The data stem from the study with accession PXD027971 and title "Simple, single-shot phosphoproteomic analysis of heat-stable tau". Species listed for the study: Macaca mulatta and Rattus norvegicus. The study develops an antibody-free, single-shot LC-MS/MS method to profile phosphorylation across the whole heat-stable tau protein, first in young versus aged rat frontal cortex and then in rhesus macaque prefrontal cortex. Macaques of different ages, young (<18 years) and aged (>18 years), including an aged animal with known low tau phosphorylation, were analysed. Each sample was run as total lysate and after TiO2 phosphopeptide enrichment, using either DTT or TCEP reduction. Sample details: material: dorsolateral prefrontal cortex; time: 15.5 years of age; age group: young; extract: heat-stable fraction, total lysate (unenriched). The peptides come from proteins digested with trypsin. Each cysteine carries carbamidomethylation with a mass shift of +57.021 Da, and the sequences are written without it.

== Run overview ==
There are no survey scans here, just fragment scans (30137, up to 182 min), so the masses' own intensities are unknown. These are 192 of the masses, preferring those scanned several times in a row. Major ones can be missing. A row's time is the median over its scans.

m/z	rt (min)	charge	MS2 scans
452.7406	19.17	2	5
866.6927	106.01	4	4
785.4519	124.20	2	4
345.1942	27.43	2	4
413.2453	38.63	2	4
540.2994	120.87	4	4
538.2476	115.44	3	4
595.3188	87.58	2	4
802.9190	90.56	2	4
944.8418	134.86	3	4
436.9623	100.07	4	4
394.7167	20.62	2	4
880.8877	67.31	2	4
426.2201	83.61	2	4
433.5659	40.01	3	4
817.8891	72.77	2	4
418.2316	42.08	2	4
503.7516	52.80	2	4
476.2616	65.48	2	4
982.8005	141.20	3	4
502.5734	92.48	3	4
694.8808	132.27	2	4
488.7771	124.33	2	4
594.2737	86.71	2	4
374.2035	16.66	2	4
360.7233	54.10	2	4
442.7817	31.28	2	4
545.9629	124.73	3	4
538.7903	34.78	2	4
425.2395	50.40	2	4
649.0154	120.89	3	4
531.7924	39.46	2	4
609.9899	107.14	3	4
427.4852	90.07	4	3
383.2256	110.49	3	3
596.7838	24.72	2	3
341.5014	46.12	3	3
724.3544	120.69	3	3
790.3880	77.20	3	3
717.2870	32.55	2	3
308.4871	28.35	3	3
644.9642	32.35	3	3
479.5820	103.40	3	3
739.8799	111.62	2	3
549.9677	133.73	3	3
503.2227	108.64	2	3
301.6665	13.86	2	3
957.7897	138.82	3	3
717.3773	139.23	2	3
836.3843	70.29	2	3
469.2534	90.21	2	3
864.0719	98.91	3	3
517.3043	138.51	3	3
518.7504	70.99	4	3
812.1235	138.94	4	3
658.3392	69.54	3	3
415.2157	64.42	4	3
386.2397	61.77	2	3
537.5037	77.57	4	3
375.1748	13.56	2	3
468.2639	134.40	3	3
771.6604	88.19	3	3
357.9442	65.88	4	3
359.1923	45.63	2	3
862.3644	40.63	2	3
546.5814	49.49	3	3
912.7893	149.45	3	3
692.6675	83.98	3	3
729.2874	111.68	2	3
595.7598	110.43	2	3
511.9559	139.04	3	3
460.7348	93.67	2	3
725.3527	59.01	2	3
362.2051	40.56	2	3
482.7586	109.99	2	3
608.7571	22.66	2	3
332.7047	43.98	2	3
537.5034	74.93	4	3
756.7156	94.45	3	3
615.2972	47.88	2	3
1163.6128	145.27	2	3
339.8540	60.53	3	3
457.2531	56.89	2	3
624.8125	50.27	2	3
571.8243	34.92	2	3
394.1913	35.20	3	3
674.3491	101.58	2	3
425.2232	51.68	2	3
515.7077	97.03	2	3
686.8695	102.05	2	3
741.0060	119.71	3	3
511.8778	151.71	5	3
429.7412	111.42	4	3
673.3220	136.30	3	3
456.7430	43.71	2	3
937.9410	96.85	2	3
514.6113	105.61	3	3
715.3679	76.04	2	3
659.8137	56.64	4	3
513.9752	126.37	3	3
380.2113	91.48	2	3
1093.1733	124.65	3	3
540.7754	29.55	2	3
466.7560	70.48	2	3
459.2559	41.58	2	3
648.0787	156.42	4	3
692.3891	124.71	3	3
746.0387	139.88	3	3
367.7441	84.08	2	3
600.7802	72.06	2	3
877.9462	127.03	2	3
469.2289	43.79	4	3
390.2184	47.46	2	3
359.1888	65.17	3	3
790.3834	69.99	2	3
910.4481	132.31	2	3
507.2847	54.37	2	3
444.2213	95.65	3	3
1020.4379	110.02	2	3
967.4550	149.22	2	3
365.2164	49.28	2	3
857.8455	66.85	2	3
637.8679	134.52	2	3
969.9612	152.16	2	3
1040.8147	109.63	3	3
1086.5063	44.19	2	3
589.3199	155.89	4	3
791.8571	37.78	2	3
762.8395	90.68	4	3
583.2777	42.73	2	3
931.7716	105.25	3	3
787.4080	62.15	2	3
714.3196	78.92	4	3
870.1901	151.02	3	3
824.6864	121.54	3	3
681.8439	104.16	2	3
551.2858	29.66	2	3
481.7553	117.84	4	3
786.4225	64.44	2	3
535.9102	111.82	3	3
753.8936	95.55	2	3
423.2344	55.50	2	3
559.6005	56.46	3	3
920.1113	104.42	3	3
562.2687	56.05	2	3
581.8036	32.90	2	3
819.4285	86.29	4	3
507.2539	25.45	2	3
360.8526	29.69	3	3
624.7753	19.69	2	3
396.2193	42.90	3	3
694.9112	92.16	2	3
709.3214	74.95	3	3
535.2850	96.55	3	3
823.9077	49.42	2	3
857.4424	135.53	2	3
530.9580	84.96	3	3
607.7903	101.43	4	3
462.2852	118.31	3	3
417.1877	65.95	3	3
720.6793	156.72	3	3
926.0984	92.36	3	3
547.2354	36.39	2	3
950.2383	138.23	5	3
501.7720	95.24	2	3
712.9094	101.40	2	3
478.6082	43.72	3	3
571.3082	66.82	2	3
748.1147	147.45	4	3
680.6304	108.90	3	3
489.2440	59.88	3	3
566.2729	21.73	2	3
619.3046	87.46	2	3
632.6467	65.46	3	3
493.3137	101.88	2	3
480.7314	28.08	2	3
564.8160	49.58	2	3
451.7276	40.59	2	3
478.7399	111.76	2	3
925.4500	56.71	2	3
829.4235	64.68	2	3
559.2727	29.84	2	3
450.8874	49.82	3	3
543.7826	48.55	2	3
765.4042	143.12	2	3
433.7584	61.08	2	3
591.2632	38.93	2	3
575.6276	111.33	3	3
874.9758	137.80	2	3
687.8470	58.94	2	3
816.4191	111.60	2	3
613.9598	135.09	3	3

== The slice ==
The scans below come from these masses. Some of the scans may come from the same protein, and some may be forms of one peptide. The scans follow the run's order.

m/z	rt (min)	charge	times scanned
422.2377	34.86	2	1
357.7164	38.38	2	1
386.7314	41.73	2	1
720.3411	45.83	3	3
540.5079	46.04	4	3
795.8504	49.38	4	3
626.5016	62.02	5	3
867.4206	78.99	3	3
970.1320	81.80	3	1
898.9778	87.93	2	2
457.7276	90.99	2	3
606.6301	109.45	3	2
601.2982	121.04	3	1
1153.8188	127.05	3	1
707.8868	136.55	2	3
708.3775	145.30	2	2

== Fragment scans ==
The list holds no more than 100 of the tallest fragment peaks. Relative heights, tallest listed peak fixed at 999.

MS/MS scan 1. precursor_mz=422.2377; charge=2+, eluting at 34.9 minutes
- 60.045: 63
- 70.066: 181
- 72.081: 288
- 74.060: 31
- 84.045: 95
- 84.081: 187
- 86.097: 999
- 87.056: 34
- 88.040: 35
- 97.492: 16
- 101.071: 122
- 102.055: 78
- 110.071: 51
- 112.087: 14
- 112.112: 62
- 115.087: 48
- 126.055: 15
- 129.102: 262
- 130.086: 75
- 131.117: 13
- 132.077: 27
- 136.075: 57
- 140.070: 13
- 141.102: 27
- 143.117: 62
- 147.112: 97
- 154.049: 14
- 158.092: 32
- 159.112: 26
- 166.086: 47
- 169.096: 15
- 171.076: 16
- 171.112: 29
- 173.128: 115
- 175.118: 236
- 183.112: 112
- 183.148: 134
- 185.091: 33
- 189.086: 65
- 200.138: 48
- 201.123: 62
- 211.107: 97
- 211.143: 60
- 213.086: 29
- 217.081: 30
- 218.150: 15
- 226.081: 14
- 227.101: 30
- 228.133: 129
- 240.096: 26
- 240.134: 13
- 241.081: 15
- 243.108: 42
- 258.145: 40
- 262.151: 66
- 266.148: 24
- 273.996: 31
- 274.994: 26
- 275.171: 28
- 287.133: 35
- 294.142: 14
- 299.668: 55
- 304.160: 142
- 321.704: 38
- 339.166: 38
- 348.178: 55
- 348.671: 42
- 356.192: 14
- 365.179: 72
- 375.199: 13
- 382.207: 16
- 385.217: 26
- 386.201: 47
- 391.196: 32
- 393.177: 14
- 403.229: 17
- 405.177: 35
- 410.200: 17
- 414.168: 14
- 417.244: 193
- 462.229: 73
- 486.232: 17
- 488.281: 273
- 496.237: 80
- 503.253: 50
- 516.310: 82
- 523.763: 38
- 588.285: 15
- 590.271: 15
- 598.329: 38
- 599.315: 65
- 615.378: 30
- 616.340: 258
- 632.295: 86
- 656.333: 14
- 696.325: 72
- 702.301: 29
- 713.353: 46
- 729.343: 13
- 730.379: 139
Suggested sequence: LNQAIER (confidence 0.99)
From: Nuclear distribution protein nudE-like 1 (NDEL1, A0A5F8A9T7) (or a close relative)
Annotation:
  84.045 imm(E-H2O)
  86.097 imm(L/I)
  87.056 imm(N)
  101.071 imm(Q)
  102.055 imm(E)
  112.087 imm(R-NH3)
  158.092 y1-NH3
  175.118 y1
  200.138 a2
  211.107 b2-NH3
  228.133 b2
  243.108 NQ internal
  287.133 y2-NH3
  299.668 y5-H2O++
  304.160 y2
  339.166 b3-NH3
  356.192 b3
  410.200 b4-NH3
  417.244 y3
  488.281 y4
  598.329 y5-H2O
  599.315 y5-NH3
  616.340 y5
  713.353 y6-NH3
  730.379 y6

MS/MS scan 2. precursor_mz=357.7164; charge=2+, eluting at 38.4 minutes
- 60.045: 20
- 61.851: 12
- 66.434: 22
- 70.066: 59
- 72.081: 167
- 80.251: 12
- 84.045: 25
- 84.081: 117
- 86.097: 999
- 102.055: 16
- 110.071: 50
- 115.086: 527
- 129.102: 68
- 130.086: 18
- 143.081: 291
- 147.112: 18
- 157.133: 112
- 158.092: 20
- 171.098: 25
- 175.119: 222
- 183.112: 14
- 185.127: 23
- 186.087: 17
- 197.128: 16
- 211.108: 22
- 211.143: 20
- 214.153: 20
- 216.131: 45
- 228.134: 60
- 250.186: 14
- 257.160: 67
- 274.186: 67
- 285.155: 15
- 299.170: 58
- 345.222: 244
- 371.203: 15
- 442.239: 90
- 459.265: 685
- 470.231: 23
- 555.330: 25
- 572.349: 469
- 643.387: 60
Suggested sequence: AALNAVR (confidence 0.95)
From: Na(+)/H(+) exchange regulatory cofactor NHE-RF1 (NHERF1, F6TPX1)
Annotation:
  72.081 imm(V)
  86.097 imm(L/I)
  115.086 a2
  143.081 b2
  157.133 AL-CO internal
  158.092 y1-NH3
  175.119 y1
  185.127 AL internal
  186.087 NA internal
  228.134 LN internal
  257.160 y2-NH3
  274.186 y2
  285.155 NAV internal
  299.170 ALN internal
  345.222 y3
  442.239 y4-NH3
  459.265 y4
  572.349 y5
  643.387 y6

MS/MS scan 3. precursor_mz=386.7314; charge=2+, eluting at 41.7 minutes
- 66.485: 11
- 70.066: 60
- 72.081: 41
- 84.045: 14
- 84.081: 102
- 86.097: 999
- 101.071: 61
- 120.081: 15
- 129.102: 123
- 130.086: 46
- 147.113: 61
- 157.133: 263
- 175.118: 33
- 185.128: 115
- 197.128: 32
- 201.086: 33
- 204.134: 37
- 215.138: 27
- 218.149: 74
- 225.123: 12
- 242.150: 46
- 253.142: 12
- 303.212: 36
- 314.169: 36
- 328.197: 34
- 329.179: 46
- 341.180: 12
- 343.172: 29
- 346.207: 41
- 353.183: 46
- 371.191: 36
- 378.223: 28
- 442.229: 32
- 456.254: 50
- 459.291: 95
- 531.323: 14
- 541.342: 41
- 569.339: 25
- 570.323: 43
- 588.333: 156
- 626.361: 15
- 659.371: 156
Suggested sequence: LAELQAK (confidence 0.99)
From: Programmed cell death protein 5 (PDCD5, F6S8R2)
Annotation:
  84.045 imm(E-H2O)
  84.081 imm(K-NH3)
  86.097 imm(L/I)
  101.071 imm(Q)
  129.102 y1-H2O
  130.086 y1-NH3
  147.113 y1
  157.133 a2
  185.128 b2
  201.086 AE internal
  218.149 y2
  242.150 LQ internal
  314.169 b3
  328.197 y3-H2O
  329.179 y3-NH3
  346.207 y3
  353.183 ELQ-H2O internal
  371.191 ELQ internal
  442.229 AELQ internal
  459.291 y4
  570.323 y5-H2O
  588.333 y5
  659.371 y6

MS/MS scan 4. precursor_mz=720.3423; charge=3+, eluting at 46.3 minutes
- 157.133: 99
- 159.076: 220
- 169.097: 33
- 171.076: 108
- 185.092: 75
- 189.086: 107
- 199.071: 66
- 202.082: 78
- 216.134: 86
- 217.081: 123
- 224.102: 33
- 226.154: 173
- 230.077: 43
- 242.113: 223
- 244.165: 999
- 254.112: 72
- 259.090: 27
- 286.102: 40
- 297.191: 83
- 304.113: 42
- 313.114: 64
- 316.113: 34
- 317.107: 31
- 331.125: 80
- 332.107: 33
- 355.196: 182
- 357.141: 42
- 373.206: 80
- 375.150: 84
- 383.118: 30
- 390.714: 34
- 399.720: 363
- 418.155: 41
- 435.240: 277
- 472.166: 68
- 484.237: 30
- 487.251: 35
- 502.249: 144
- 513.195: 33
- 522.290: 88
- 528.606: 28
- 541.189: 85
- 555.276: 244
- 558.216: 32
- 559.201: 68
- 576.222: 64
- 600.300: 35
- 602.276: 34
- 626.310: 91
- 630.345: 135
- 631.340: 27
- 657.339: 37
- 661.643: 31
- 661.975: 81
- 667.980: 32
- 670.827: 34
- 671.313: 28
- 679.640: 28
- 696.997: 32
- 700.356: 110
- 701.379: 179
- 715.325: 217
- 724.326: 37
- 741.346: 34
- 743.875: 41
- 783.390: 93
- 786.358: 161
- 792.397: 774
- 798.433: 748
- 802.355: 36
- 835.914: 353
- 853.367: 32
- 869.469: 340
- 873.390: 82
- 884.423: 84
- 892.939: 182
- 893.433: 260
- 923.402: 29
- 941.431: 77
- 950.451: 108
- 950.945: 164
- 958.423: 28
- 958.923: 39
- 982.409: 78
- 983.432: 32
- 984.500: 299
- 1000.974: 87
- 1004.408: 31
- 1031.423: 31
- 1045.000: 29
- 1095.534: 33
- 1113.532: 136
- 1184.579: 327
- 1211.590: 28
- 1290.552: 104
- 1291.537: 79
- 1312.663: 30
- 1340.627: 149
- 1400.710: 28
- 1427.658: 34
Suggested sequence: ASTDNSPSSKAEDAPAKEEPK (confidence 0.99)
From: Neuromodulin (EGK_11312, G7MKD0)
Annotation:
  159.076 b2
  169.097 AP internal
  171.076 ST-H2O internal
  185.092 SP internal
  189.086 ST internal
  199.071 TD-H2O internal
  202.082 NS internal
  216.134 SK internal
  217.081 TD internal
  226.154 y2-H2O
  230.077 DN internal
  242.113 b3-H2O
  244.165 y2
  259.090 EE internal
  286.102 STD-H2O internal
  297.191 PAK internal
  304.113 STD internal
  313.114 TDN-H2O internal
  316.113 AED internal
  317.107 DNS internal
  331.125 TDN internal
  355.196 y3-H2O
  357.141 b4-H2O
  373.206 y3
  375.150 b4
  390.714 y7-H2O++
  399.720 y7++
  418.155 STDN internal
  435.240 y8++
  472.166 b5-NH3
  484.237 y4-H2O
  502.249 y4
  555.276 PAKEE internal
  558.216 b6-H2O
  559.201 b6-NH3
  576.222 b6
  600.300 PSSKAE internal
  630.345 y5
  700.356 y13++
  701.379 y6
  743.875 y14++
  783.390 y15-H2O++
  792.397 y15++
  798.433 y7
  835.914 y16++
  869.469 y8
  884.423 y17-NH3++
  892.939 y17++
  893.433 y17++ 13C
  941.431 y18-H2O++
  950.451 y18++
  950.945 y18++ 13C
  958.423 b19++
  958.923 b19++ 13C
  984.500 y9
  1000.974 y19++
  1095.534 y10-H2O
  1113.532 y10
  1184.579 y11
  1290.552 b13
  1312.663 y12

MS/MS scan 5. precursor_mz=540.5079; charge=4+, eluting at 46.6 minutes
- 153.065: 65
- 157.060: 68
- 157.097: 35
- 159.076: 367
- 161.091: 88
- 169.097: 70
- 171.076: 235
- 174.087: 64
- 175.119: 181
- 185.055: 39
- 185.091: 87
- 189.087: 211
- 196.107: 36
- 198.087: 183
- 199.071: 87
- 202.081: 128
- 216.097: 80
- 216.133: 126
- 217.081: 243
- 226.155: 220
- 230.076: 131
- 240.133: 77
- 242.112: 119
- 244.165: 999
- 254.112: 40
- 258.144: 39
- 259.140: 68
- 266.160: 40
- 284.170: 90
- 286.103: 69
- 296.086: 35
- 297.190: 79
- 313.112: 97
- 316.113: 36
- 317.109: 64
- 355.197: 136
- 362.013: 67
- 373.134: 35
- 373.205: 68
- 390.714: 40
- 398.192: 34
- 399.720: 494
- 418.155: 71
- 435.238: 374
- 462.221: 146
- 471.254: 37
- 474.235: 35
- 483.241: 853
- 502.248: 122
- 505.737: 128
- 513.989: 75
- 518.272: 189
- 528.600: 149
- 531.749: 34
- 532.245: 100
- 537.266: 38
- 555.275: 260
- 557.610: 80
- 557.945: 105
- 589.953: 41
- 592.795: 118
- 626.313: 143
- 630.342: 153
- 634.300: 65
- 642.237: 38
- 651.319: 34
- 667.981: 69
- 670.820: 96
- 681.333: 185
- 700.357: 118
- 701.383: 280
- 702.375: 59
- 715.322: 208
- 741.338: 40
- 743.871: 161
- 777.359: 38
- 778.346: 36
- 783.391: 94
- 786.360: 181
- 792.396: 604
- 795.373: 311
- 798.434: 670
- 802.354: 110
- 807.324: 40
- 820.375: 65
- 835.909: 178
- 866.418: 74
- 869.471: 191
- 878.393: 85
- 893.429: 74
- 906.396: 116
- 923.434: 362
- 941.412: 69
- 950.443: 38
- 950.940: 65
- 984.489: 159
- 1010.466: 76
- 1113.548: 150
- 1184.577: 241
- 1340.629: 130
The same neutral mass as scan 4, at another charge and at about the same time. Shared peaks include scan 4's y9, y10, y11, y13++, y14++, y15++, y16++ and y18++.
Suggested sequence: ASTDNSPSSKAEDAPAKEEPK (confidence 0.99)
From: Neuromodulin (EGK_11312, G7MKD0)
Annotation:
  157.097 SP-CO internal
  159.076 b2
  161.091 ST-CO internal
  169.097 AP internal
  171.076 ST-H2O internal
  174.087 NS-CO internal
  185.091 SP internal
  189.087 ST internal
  199.071 TD-H2O internal
  202.081 NS internal
  216.133 SK internal
  217.081 TD internal
  226.155 y2-H2O
  230.076 DN internal
  240.133 APA internal
  242.112 b3-H2O
  244.165 y2
  258.144 KE internal
  297.190 PAK internal
  316.113 AED internal
  317.109 DNS internal
  355.197 y3-H2O
  373.205 y3
  390.714 y7-H2O++
  399.720 y7++
  418.155 STDN internal
  435.238 y8++
  471.254 PSSKA internal
  502.248 y4
  528.600 y15+++
  555.275 PAKEE internal
  557.610 y16+++
  557.945 y16+++ 13C
  592.795 y11++
  630.342 y5
  700.357 y13++
  701.383 y6
  743.871 y14++
  783.391 y15-H2O++
  792.396 y15++
  798.434 y7
  820.375 b17-H2O++
  835.909 y16++
  869.471 y8
  950.443 y18++
  950.940 y18++ 13C
  984.489 y9
  1113.548 y10
  1184.577 y11

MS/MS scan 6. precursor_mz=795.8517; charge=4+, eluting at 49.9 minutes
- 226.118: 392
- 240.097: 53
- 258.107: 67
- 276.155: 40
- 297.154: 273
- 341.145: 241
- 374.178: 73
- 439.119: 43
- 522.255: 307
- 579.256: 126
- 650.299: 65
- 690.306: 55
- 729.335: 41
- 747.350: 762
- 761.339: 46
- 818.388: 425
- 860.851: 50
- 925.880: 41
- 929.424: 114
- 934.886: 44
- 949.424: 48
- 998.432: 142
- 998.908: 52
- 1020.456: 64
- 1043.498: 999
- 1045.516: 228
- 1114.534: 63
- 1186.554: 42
Suggested sequence: AGET(+79.97)PSEEKKGEGDAATEQAAPQAPASSEEK (confidence 0.75); else AGETPS(+79.97)EEKKGEGDAATEQAAPQAPASSEEK (confidence 0.10); else AGETPSEEKKGEGDAAT(+79.97)EQAAPQAPASSEEK (confidence 0.05)
Localization is not certain.
From: Neuromodulin (EGK_11312, G7MKD0)
Annotation, taking the likeliest candidate:
  226.118 PQ internal
  240.097 b3-H2O
  258.107 b3
  276.155 y2
  297.154 APQ internal
  341.145 b4-H3PO4
  374.178 y7++
  439.119 b4
  522.255 y10++
  579.256 y5
  650.299 y6
  729.335 y7-H2O
  747.350 y7
  818.388 y8
  860.851 b17-H2O++
  929.424 y19++
  949.424 b19-H3PO4++
  1020.456 b21-H3PO4++
  1043.498 y10
  1114.534 y11

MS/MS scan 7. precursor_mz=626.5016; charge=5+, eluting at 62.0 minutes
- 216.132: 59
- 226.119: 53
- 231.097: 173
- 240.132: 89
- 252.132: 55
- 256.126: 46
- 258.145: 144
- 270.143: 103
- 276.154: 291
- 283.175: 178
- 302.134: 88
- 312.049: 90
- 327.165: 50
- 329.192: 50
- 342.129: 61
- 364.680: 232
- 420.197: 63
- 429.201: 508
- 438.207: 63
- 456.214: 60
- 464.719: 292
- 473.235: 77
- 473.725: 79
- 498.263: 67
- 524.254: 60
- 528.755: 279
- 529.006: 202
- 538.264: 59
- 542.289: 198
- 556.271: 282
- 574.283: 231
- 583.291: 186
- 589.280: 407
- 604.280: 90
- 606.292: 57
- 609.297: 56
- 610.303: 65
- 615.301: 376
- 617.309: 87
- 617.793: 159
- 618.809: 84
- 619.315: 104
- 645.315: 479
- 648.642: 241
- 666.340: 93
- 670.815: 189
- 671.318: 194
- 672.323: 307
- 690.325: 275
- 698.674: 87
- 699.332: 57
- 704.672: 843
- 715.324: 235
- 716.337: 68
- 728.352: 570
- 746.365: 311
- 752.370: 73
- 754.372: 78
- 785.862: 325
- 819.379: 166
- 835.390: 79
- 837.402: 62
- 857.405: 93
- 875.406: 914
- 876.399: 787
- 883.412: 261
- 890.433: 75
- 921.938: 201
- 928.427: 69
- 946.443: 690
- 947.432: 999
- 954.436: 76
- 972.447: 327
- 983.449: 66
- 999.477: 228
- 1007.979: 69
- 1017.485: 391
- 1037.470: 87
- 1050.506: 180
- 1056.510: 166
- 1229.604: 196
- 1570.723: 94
Suggested sequence: KGEGTTATEAAPATGSKPDEPGKAGETPSEEK (confidence 0.99)
From: Neuromodulin (EGK_11312, G7MKD0)
Annotation:
  216.132 SK internal
  231.097 TE internal
  240.132 AAP internal
  252.132 PAT-H2O internal
  258.145 y2-H2O
  270.143 PAT internal
  276.154 y2
  283.175 PGK internal
  302.134 ATE internal
  327.165 PATG internal
  342.129 PDE internal
  364.680 b8-H2O++
  429.201 b9-H2O++
  438.207 b9++
  456.214 b5-NH3
  464.719 b10-H2O++
  473.235 b5
  473.725 b10++
  538.264 y10++
  542.289 PATGSK internal
  556.271 b6-H2O
  574.283 b6
  589.280 y5
  606.292 y12-H2O++
  615.301 y12++
  645.315 b7
  648.642 y19+++
  670.815 y13-H2O++
  671.318 y13-NH3++
  672.323 b15++
  690.325 y6
  704.672 y21+++
  728.352 y22+++
  746.365 b8
  785.862 y15++
  819.379 y7
  857.405 b9-H2O
  875.406 b9
  876.399 y8
  921.938 y18++
  928.427 b10-H2O
  946.443 b10
  947.432 y9
  972.447 y19++
  999.477 b11-H2O
  1007.979 y20++
  1017.485 b11
  1056.510 y21++
  1229.604 y12
  1570.723 y15

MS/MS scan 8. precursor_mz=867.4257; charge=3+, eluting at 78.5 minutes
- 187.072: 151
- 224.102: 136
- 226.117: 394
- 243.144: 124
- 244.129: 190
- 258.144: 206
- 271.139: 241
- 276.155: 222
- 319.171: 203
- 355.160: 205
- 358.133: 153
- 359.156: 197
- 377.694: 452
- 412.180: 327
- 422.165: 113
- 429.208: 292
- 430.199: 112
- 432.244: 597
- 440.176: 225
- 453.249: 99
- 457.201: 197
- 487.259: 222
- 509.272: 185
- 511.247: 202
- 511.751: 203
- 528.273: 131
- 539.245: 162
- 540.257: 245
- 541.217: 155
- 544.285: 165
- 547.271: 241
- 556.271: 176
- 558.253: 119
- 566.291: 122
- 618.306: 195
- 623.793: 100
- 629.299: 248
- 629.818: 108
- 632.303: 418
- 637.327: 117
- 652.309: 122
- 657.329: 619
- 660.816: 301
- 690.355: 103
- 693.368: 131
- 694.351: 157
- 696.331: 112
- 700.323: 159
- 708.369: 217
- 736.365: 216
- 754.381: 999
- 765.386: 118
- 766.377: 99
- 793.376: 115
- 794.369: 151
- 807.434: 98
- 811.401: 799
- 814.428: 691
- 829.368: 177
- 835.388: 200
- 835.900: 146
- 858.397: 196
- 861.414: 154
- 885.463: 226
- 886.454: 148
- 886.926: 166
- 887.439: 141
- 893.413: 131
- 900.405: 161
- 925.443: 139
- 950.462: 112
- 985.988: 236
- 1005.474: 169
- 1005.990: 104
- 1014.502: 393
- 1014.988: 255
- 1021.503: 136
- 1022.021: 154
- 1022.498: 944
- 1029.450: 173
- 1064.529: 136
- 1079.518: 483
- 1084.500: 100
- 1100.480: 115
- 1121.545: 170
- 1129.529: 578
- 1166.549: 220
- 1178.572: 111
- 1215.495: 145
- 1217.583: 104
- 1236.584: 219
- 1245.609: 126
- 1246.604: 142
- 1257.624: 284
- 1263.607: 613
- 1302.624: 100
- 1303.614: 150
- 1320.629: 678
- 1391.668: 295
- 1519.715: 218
Suggested sequence: EALKLPT(+79.97)AVFEGPSFGYTEHAVR selected as M+1 (confidence 0.30)
From: Dystrobrevin beta (Dtnb, P84060, Rattus norvegicus), if the peptide is right
Annotation:
  429.208 y7-H2O++
  540.257 y9++
  623.793 y11-NH3++
  632.303 y11++
  652.309 y12-NH3++
  660.816 y12++
  694.351 y6-H2O
  858.397 y7-NH3
  861.414 p-NH3+++
  925.443 y17-H3PO4++
  1079.518 y9
  1166.549 y10
  1263.607 y11
  1302.624 y12-H2O
  1320.629 y12

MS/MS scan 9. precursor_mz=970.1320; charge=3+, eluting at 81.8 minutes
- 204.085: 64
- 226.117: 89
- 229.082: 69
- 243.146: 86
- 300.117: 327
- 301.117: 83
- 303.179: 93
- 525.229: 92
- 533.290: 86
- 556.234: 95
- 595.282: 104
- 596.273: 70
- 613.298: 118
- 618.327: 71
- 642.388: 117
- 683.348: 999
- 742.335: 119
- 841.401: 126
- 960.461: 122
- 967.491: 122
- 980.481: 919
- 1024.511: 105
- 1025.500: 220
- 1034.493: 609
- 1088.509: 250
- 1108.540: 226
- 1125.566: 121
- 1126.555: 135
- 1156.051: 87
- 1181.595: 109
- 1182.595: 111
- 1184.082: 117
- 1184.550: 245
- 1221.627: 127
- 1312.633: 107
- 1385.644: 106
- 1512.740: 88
Suggested sequence: (+42.01)-ADANKAEVPGATGGDGPHLQPAEPPGEQR (confidence 0.90)
From: Myelin expression factor 2 (MYEF2, F6ZB33)
Annotation:
  226.117 QP internal
  229.082 b2
  243.146 NK internal
  300.117 b3
  301.117 DAN internal
  303.179 y2
  525.229 b5-NH3
  595.282 b6-H2O
  596.273 b6-NH3
  613.298 b6
  683.348 y6
  742.335 b7
  841.401 b8
  980.481 y9
  1025.500 y21-H2O++
  1034.493 y21++
  1108.540 y10
  1184.082 y24++
  1221.627 y11
  1512.740 y14

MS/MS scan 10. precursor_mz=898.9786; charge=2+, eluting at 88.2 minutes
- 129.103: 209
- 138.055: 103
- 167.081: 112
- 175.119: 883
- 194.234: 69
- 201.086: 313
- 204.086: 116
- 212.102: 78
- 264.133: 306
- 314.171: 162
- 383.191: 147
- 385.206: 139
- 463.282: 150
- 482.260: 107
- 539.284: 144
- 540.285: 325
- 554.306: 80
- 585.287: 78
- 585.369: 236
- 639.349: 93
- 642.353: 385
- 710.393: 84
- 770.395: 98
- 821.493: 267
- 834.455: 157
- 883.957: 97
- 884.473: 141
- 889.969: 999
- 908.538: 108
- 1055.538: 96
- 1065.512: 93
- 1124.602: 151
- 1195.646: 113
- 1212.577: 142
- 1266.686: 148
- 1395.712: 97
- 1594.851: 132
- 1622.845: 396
Suggested sequence: EALAEAASESPRPTLVR (confidence 0.99)
From: Na(+)/H(+) exchange regulatory cofactor NHE-RF1 (NHERF1, F6TPX1)
Annotation:
  175.119 y1
  201.086 b2
  314.171 b3
  385.206 b4
  463.282 y8++
  585.287 b6
  585.369 y5
  642.353 y12++
  821.493 y7-NH3
  834.455 y16++
  889.969 p-H2O++
  1124.602 y10-NH3
  1195.646 y11-NH3
  1212.577 b12
  1266.686 y12-NH3
  1395.712 y13-NH3
  1622.845 b16

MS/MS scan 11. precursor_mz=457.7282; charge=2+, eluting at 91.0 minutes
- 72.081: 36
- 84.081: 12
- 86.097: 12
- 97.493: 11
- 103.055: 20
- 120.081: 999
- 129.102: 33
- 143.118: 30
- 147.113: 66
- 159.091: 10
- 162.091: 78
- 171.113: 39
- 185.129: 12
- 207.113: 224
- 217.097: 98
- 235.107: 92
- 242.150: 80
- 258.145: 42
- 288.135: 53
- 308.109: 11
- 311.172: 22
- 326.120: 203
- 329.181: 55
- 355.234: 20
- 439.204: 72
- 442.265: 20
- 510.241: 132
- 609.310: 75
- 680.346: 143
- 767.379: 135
Suggested sequence: no reliable match

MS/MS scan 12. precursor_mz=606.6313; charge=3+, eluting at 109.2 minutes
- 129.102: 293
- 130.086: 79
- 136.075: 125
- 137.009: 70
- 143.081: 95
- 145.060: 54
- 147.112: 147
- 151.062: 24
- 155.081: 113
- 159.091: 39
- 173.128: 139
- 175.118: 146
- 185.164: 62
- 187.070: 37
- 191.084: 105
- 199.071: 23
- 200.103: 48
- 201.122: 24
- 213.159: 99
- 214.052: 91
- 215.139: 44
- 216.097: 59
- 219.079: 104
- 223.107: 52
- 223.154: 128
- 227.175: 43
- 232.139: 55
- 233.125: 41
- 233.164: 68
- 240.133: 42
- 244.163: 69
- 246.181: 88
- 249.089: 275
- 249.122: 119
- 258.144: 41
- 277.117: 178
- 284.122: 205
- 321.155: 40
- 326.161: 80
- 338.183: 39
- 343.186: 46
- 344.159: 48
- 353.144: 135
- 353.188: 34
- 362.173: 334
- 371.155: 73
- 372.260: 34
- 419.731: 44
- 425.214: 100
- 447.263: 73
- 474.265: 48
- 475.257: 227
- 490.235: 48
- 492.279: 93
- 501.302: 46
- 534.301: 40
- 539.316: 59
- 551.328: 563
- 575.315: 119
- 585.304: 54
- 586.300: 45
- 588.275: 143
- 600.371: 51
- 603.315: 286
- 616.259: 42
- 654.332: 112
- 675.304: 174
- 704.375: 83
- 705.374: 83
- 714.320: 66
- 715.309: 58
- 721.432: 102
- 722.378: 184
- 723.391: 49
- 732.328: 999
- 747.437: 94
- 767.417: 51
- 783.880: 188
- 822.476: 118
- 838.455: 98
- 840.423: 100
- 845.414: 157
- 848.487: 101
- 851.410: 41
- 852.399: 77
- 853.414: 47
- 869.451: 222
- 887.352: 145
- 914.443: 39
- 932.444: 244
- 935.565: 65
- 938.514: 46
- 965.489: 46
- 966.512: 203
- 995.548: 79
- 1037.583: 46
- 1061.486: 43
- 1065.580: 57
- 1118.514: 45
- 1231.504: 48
Suggested sequence: TM(+15.99)LLQPGESLGSYSYR (confidence 0.99)
From: Prostaglandin-H2 D-isomerase (PTGDS, F7EEW0)
Annotation:
  136.075 imm(Y)
  175.118 y1
  240.133 SLG-H2O internal
  249.089 b2
  258.144 SLG internal
  284.122 PGE internal
  321.155 y2-NH3
  338.183 y2
  344.159 b3-H2O
  362.173 b3
  371.155 PGES internal
  425.214 y3
  447.263 a4
  475.257 b4
  539.316 b5-CH4SO
  585.304 b5-H2O
  588.275 y4
  603.315 b5
  675.304 y5
  714.320 y6-H2O
  715.309 y6-NH3
  732.328 y6
  845.414 y7
  932.444 y8
  1061.486 y9
  1118.514 y10
Likely co-fragmented peptide: SMFTFVEKPK/2 at m/z 607.32, with y1 147.112, b2 219.079, y2 244.163, y3 372.260, y4 501.302, y5 600.371, y6 747.437, y7 848.487, y8 995.548

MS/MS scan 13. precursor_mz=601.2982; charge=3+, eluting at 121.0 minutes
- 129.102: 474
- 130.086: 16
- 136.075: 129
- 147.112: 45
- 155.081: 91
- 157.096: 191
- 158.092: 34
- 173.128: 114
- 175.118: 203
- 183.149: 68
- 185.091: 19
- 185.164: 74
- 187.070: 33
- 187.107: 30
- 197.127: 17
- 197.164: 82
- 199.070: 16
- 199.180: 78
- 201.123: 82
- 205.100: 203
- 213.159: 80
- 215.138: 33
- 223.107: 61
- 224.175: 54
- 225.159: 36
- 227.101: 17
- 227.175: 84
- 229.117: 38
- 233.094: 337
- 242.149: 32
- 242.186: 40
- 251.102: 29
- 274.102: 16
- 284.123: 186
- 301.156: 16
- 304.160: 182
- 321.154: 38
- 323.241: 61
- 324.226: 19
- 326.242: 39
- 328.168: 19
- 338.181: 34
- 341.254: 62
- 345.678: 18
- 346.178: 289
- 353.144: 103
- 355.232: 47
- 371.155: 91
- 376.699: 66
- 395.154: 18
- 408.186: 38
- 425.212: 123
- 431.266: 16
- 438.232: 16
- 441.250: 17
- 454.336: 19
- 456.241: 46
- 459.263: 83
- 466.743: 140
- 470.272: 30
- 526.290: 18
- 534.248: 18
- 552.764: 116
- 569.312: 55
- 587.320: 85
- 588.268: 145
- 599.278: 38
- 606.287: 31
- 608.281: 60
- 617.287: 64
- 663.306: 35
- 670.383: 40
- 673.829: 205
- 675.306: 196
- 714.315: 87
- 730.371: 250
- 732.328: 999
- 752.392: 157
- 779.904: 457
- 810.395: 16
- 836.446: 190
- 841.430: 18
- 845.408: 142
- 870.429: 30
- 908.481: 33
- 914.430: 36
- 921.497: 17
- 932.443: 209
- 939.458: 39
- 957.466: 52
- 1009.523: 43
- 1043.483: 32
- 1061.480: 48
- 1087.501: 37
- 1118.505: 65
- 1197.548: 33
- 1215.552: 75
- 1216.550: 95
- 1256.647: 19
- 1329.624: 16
Against scan 12, this peptide measures about 16.00 Da lighter. Shared peaks include scan 12's y2, y3, y5, y6, y7, y8, y9 and y10. Shifted by that mass: scan 12's b2 to 233.094, b3 to 346.178, b4 to 459.263, b5 to 587.320.
Suggested sequence: TMLLQPGESLGSYSYR (confidence 0.99)
From: Prostaglandin-H2 D-isomerase (PTGDS, F7EEW0)
Annotation:
  136.075 imm(Y)
  155.081 PG internal
  158.092 y1-NH3
  173.128 SL-CO internal
  175.118 y1
  187.070 GE internal
  199.180 LL-CO internal
  201.123 SL internal
  205.100 a2
  223.107 SY-CO internal
  227.175 LL internal
  233.094 b2
  242.149 LQ internal
  251.102 SY internal
  274.102 GES internal
  284.123 PGE internal
  321.154 y2-NH3
  328.168 b3-H2O
  338.181 y2
  346.178 b3
  355.232 LLQ internal
  371.155 PGES internal
  395.154 GSYS internal
  408.186 y3-NH3
  425.212 y3
  431.266 a4
  441.250 b4-H2O
  459.263 b4
  569.312 b5-H2O
  587.320 b5
  599.278 y11-H2O++
  608.281 y11++
  663.306 y12-H2O++
  675.306 y5
  714.315 y6-H2O
  732.328 y6
  845.408 y7
  870.429 b8
  914.430 y8-H2O
  932.443 y8
  939.458 b9-H2O
  957.466 b9
  1043.483 y9-H2O
  1061.480 y9
  1118.505 y10
  1197.548 y11-H2O
  1215.552 y11
  1216.550 y11 13C

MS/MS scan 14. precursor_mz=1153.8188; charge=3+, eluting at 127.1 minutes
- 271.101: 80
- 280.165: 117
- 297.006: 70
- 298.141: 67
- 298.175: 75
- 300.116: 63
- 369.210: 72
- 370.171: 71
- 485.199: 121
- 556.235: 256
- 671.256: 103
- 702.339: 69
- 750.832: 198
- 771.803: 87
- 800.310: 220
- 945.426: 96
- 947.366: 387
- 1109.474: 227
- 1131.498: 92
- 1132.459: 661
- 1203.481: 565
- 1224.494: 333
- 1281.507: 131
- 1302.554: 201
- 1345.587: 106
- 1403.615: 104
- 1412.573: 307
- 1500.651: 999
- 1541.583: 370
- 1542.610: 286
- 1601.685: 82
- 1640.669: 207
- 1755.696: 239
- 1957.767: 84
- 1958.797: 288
Suggested sequence: TEDSVRTYEDGM(+15.99)EVETTPTVAGQFEDADVDH (confidence 0.90)
From: Methylosome subunit pICln (Clns1a, Q04753, Rattus norvegicus)
Annotation:
  271.101 y2
  280.165 PTV-H2O internal
  298.175 PTV internal
  369.210 PTVA internal
  370.171 y3
  485.199 y4
  556.235 y5
  671.256 y6
  750.832 y14++
  800.310 y7
  947.366 y8
  1132.459 y10
  1203.481 y11
  1302.554 y12
  1403.615 y13
  1500.651 y14
  1601.685 y15

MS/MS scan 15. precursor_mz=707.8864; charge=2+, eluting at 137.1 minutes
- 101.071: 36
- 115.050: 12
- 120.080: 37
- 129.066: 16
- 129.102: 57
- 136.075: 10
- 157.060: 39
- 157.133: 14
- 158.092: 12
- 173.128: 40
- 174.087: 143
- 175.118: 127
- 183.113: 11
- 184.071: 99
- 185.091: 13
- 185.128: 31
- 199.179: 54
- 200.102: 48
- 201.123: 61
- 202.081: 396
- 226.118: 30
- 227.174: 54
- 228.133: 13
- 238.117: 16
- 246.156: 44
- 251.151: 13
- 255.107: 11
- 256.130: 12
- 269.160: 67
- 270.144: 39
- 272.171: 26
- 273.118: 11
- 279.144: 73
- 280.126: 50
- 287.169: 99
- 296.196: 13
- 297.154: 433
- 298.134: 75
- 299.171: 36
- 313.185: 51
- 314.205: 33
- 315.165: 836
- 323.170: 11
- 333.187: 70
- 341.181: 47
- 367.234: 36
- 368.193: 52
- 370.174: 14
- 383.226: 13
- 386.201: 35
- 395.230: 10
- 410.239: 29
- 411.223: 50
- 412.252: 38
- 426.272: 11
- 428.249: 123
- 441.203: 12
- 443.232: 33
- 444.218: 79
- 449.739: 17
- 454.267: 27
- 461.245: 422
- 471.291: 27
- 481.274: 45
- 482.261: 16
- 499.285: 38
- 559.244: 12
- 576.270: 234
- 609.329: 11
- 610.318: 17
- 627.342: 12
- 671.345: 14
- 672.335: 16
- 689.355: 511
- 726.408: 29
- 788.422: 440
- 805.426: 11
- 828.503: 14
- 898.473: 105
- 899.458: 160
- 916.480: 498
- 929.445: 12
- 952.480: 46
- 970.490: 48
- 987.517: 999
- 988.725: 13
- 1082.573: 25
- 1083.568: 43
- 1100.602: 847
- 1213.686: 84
Suggested sequence: NSILAQVLDQSAR (confidence 0.99)
From: Programmed cell death protein 5 (PDCD5, F6S8R2)
Annotation:
  101.071 imm(Q)
  157.133 LA-CO internal
  158.092 y1-NH3
  173.128 SI-CO internal
  174.087 a2
  175.118 y1
  183.113 SI-H2O internal
  184.071 b2-H2O
  185.128 LA internal
  199.179 IL-CO internal
  200.102 AQ internal
  201.123 SI internal
  202.081 b2
  227.174 IL internal
  228.133 QV internal
  246.156 y2
  287.169 a3
  296.196 SIL-H2O internal
  297.154 b3-H2O
  299.171 AQV internal
  313.185 LAQ internal
  314.205 SIL internal
  315.165 b3
  333.187 y3
  386.201 y7-NH3++
  410.239 b4-H2O
  411.223 b4-NH3
  412.252 LAQV internal
  426.272 ILAQ internal
  428.249 b4
  443.232 y4-H2O
  444.218 y4-NH3
  449.739 y8-H2O++
  461.245 y4
  471.291 a5
  481.274 b5-H2O
  482.261 b5-NH3
  499.285 b5
  559.244 y5-NH3
  576.270 y5
  609.329 b6-H2O
  610.318 b6-NH3
  627.342 b6
  671.345 y6-H2O
  672.335 y6-NH3
  689.355 y6
  726.408 b7
  788.422 y7
  898.473 y8-H2O
  899.458 y8-NH3
  916.480 y8
  970.490 y9-NH3
  987.517 y9
  1082.573 b10
  1083.568 y10-NH3
  1100.602 y10
  1213.686 y11

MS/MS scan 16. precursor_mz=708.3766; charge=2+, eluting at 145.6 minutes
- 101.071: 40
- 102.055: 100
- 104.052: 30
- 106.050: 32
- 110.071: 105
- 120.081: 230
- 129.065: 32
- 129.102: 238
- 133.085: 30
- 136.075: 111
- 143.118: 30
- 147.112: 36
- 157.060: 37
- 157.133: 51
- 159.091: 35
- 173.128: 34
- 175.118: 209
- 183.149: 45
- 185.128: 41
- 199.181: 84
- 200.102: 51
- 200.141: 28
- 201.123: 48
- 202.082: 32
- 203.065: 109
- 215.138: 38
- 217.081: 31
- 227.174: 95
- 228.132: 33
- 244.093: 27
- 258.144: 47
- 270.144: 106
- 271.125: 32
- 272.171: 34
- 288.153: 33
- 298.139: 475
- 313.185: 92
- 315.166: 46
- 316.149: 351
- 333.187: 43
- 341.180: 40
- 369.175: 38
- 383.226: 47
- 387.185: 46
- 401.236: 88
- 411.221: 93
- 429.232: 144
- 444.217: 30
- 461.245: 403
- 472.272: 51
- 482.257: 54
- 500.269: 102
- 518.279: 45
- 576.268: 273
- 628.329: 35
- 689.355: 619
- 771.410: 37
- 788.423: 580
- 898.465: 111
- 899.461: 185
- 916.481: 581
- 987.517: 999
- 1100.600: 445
Relative to scan 15, the neutral mass is about 0.98 Da heavier. The peaks in common include scan 15's y3, y4, y5, y6, y7, y8, y9 and y10. Moved by the same mass: that scan's b2 to 203.065, b3 to 316.149, b4 to 429.232, b5 to 500.269, b6 to 628.329.
Suggested sequence: N(+0.98)SILAQVLDQSAR (confidence 0.99)
From: Programmed cell death protein 5 (PDCD5, F6S8R2)
Annotation:
  101.071 imm(Q)
  157.133 LA-CO internal
  173.128 SI-CO internal
  175.118 y1
  185.128 LA internal
  199.181 IL-CO internal
  200.102 AQ internal
  200.141 QV-CO internal
  201.123 SI internal
  203.065 b2
  227.174 IL internal
  228.132 QV internal
  244.093 DQ internal
  288.153 a3
  298.139 b3-H2O
  313.185 LAQ internal
  316.149 b3
  333.187 y3
  401.236 a4
  411.221 b4-H2O
  429.232 b4
  444.217 y4-NH3
  461.245 y4
  472.272 a5
  482.257 b5-H2O
  500.269 b5
  576.268 y5
  628.329 b6
  689.355 y6
  788.423 y7
  898.465 y8-H2O
  899.461 y8-NH3
  916.481 y8
  987.517 y9
  1100.600 y10

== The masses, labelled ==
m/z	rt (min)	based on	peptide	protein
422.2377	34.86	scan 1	LNQAIER	NDEL1 (or a close relative)
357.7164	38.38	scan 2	AALNAVR	NHERF1
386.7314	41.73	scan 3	LAELQAK	PDCD5
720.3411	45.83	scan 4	ASTDNSPSSKAEDAPAKEEPK	Neuromodulin (G7MKD0)
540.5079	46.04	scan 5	ASTDNSPSSKAEDAPAKEEPK	Neuromodulin (G7MKD0)
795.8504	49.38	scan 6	AGET(+79.97)PSEEKKGEGDAATEQAAPQAPASSEEK (site uncertain)	Neuromodulin (G7MKD0)
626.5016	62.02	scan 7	KGEGTTATEAAPATGSKPDEPGKAGETPSEEK	Neuromodulin (G7MKD0)
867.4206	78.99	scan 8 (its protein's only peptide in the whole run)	EALKLPT(+79.97)AVFEGPSFGYTEHAVR selected as M+1 (only a guess)	Dtnb, if the peptide is right (rests on one peptide)
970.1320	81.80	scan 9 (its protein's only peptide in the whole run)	(+42.01)-ADANKAEVPGATGGDGPHLQPAEPPGEQR	MYEF2 (rests on one peptide)
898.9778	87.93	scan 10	EALAEAASESPRPTLVR	NHERF1
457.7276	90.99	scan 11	no label	-
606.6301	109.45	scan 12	TM(+15.99)LLQPGESLGSYSYR	PTGDS
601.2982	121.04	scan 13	TMLLQPGESLGSYSYR	PTGDS
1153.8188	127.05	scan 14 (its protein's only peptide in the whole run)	TEDSVRTYEDGM(+15.99)EVETTPTVAGQFEDADVDH	Clns1a (rests on one peptide)
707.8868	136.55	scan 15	NSILAQVLDQSAR	PDCD5
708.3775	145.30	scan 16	N(+0.98)SILAQVLDQSAR	PDCD5

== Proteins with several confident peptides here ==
- Scans 2 and 10: 2 peptides of Na(+)/H(+) exchange regulatory cofactor NHE-RF1 (NHERF1, F6TPX1). These scans cover residues 81-87 and 300-316 of its 387 residues.
- Scans 3, 15 and 16: 2 peptides of Programmed cell death protein 5 (PDCD5, F6S8R2). These scans cover residues 14-20 and 41-53 of its 125 residues.
- Scans 4, 5, 6 and 7: 3 peptides of Neuromodulin (EGK_11312, G7MKD0). These scans cover residues 118-171 and 183-203 of its 275 residues.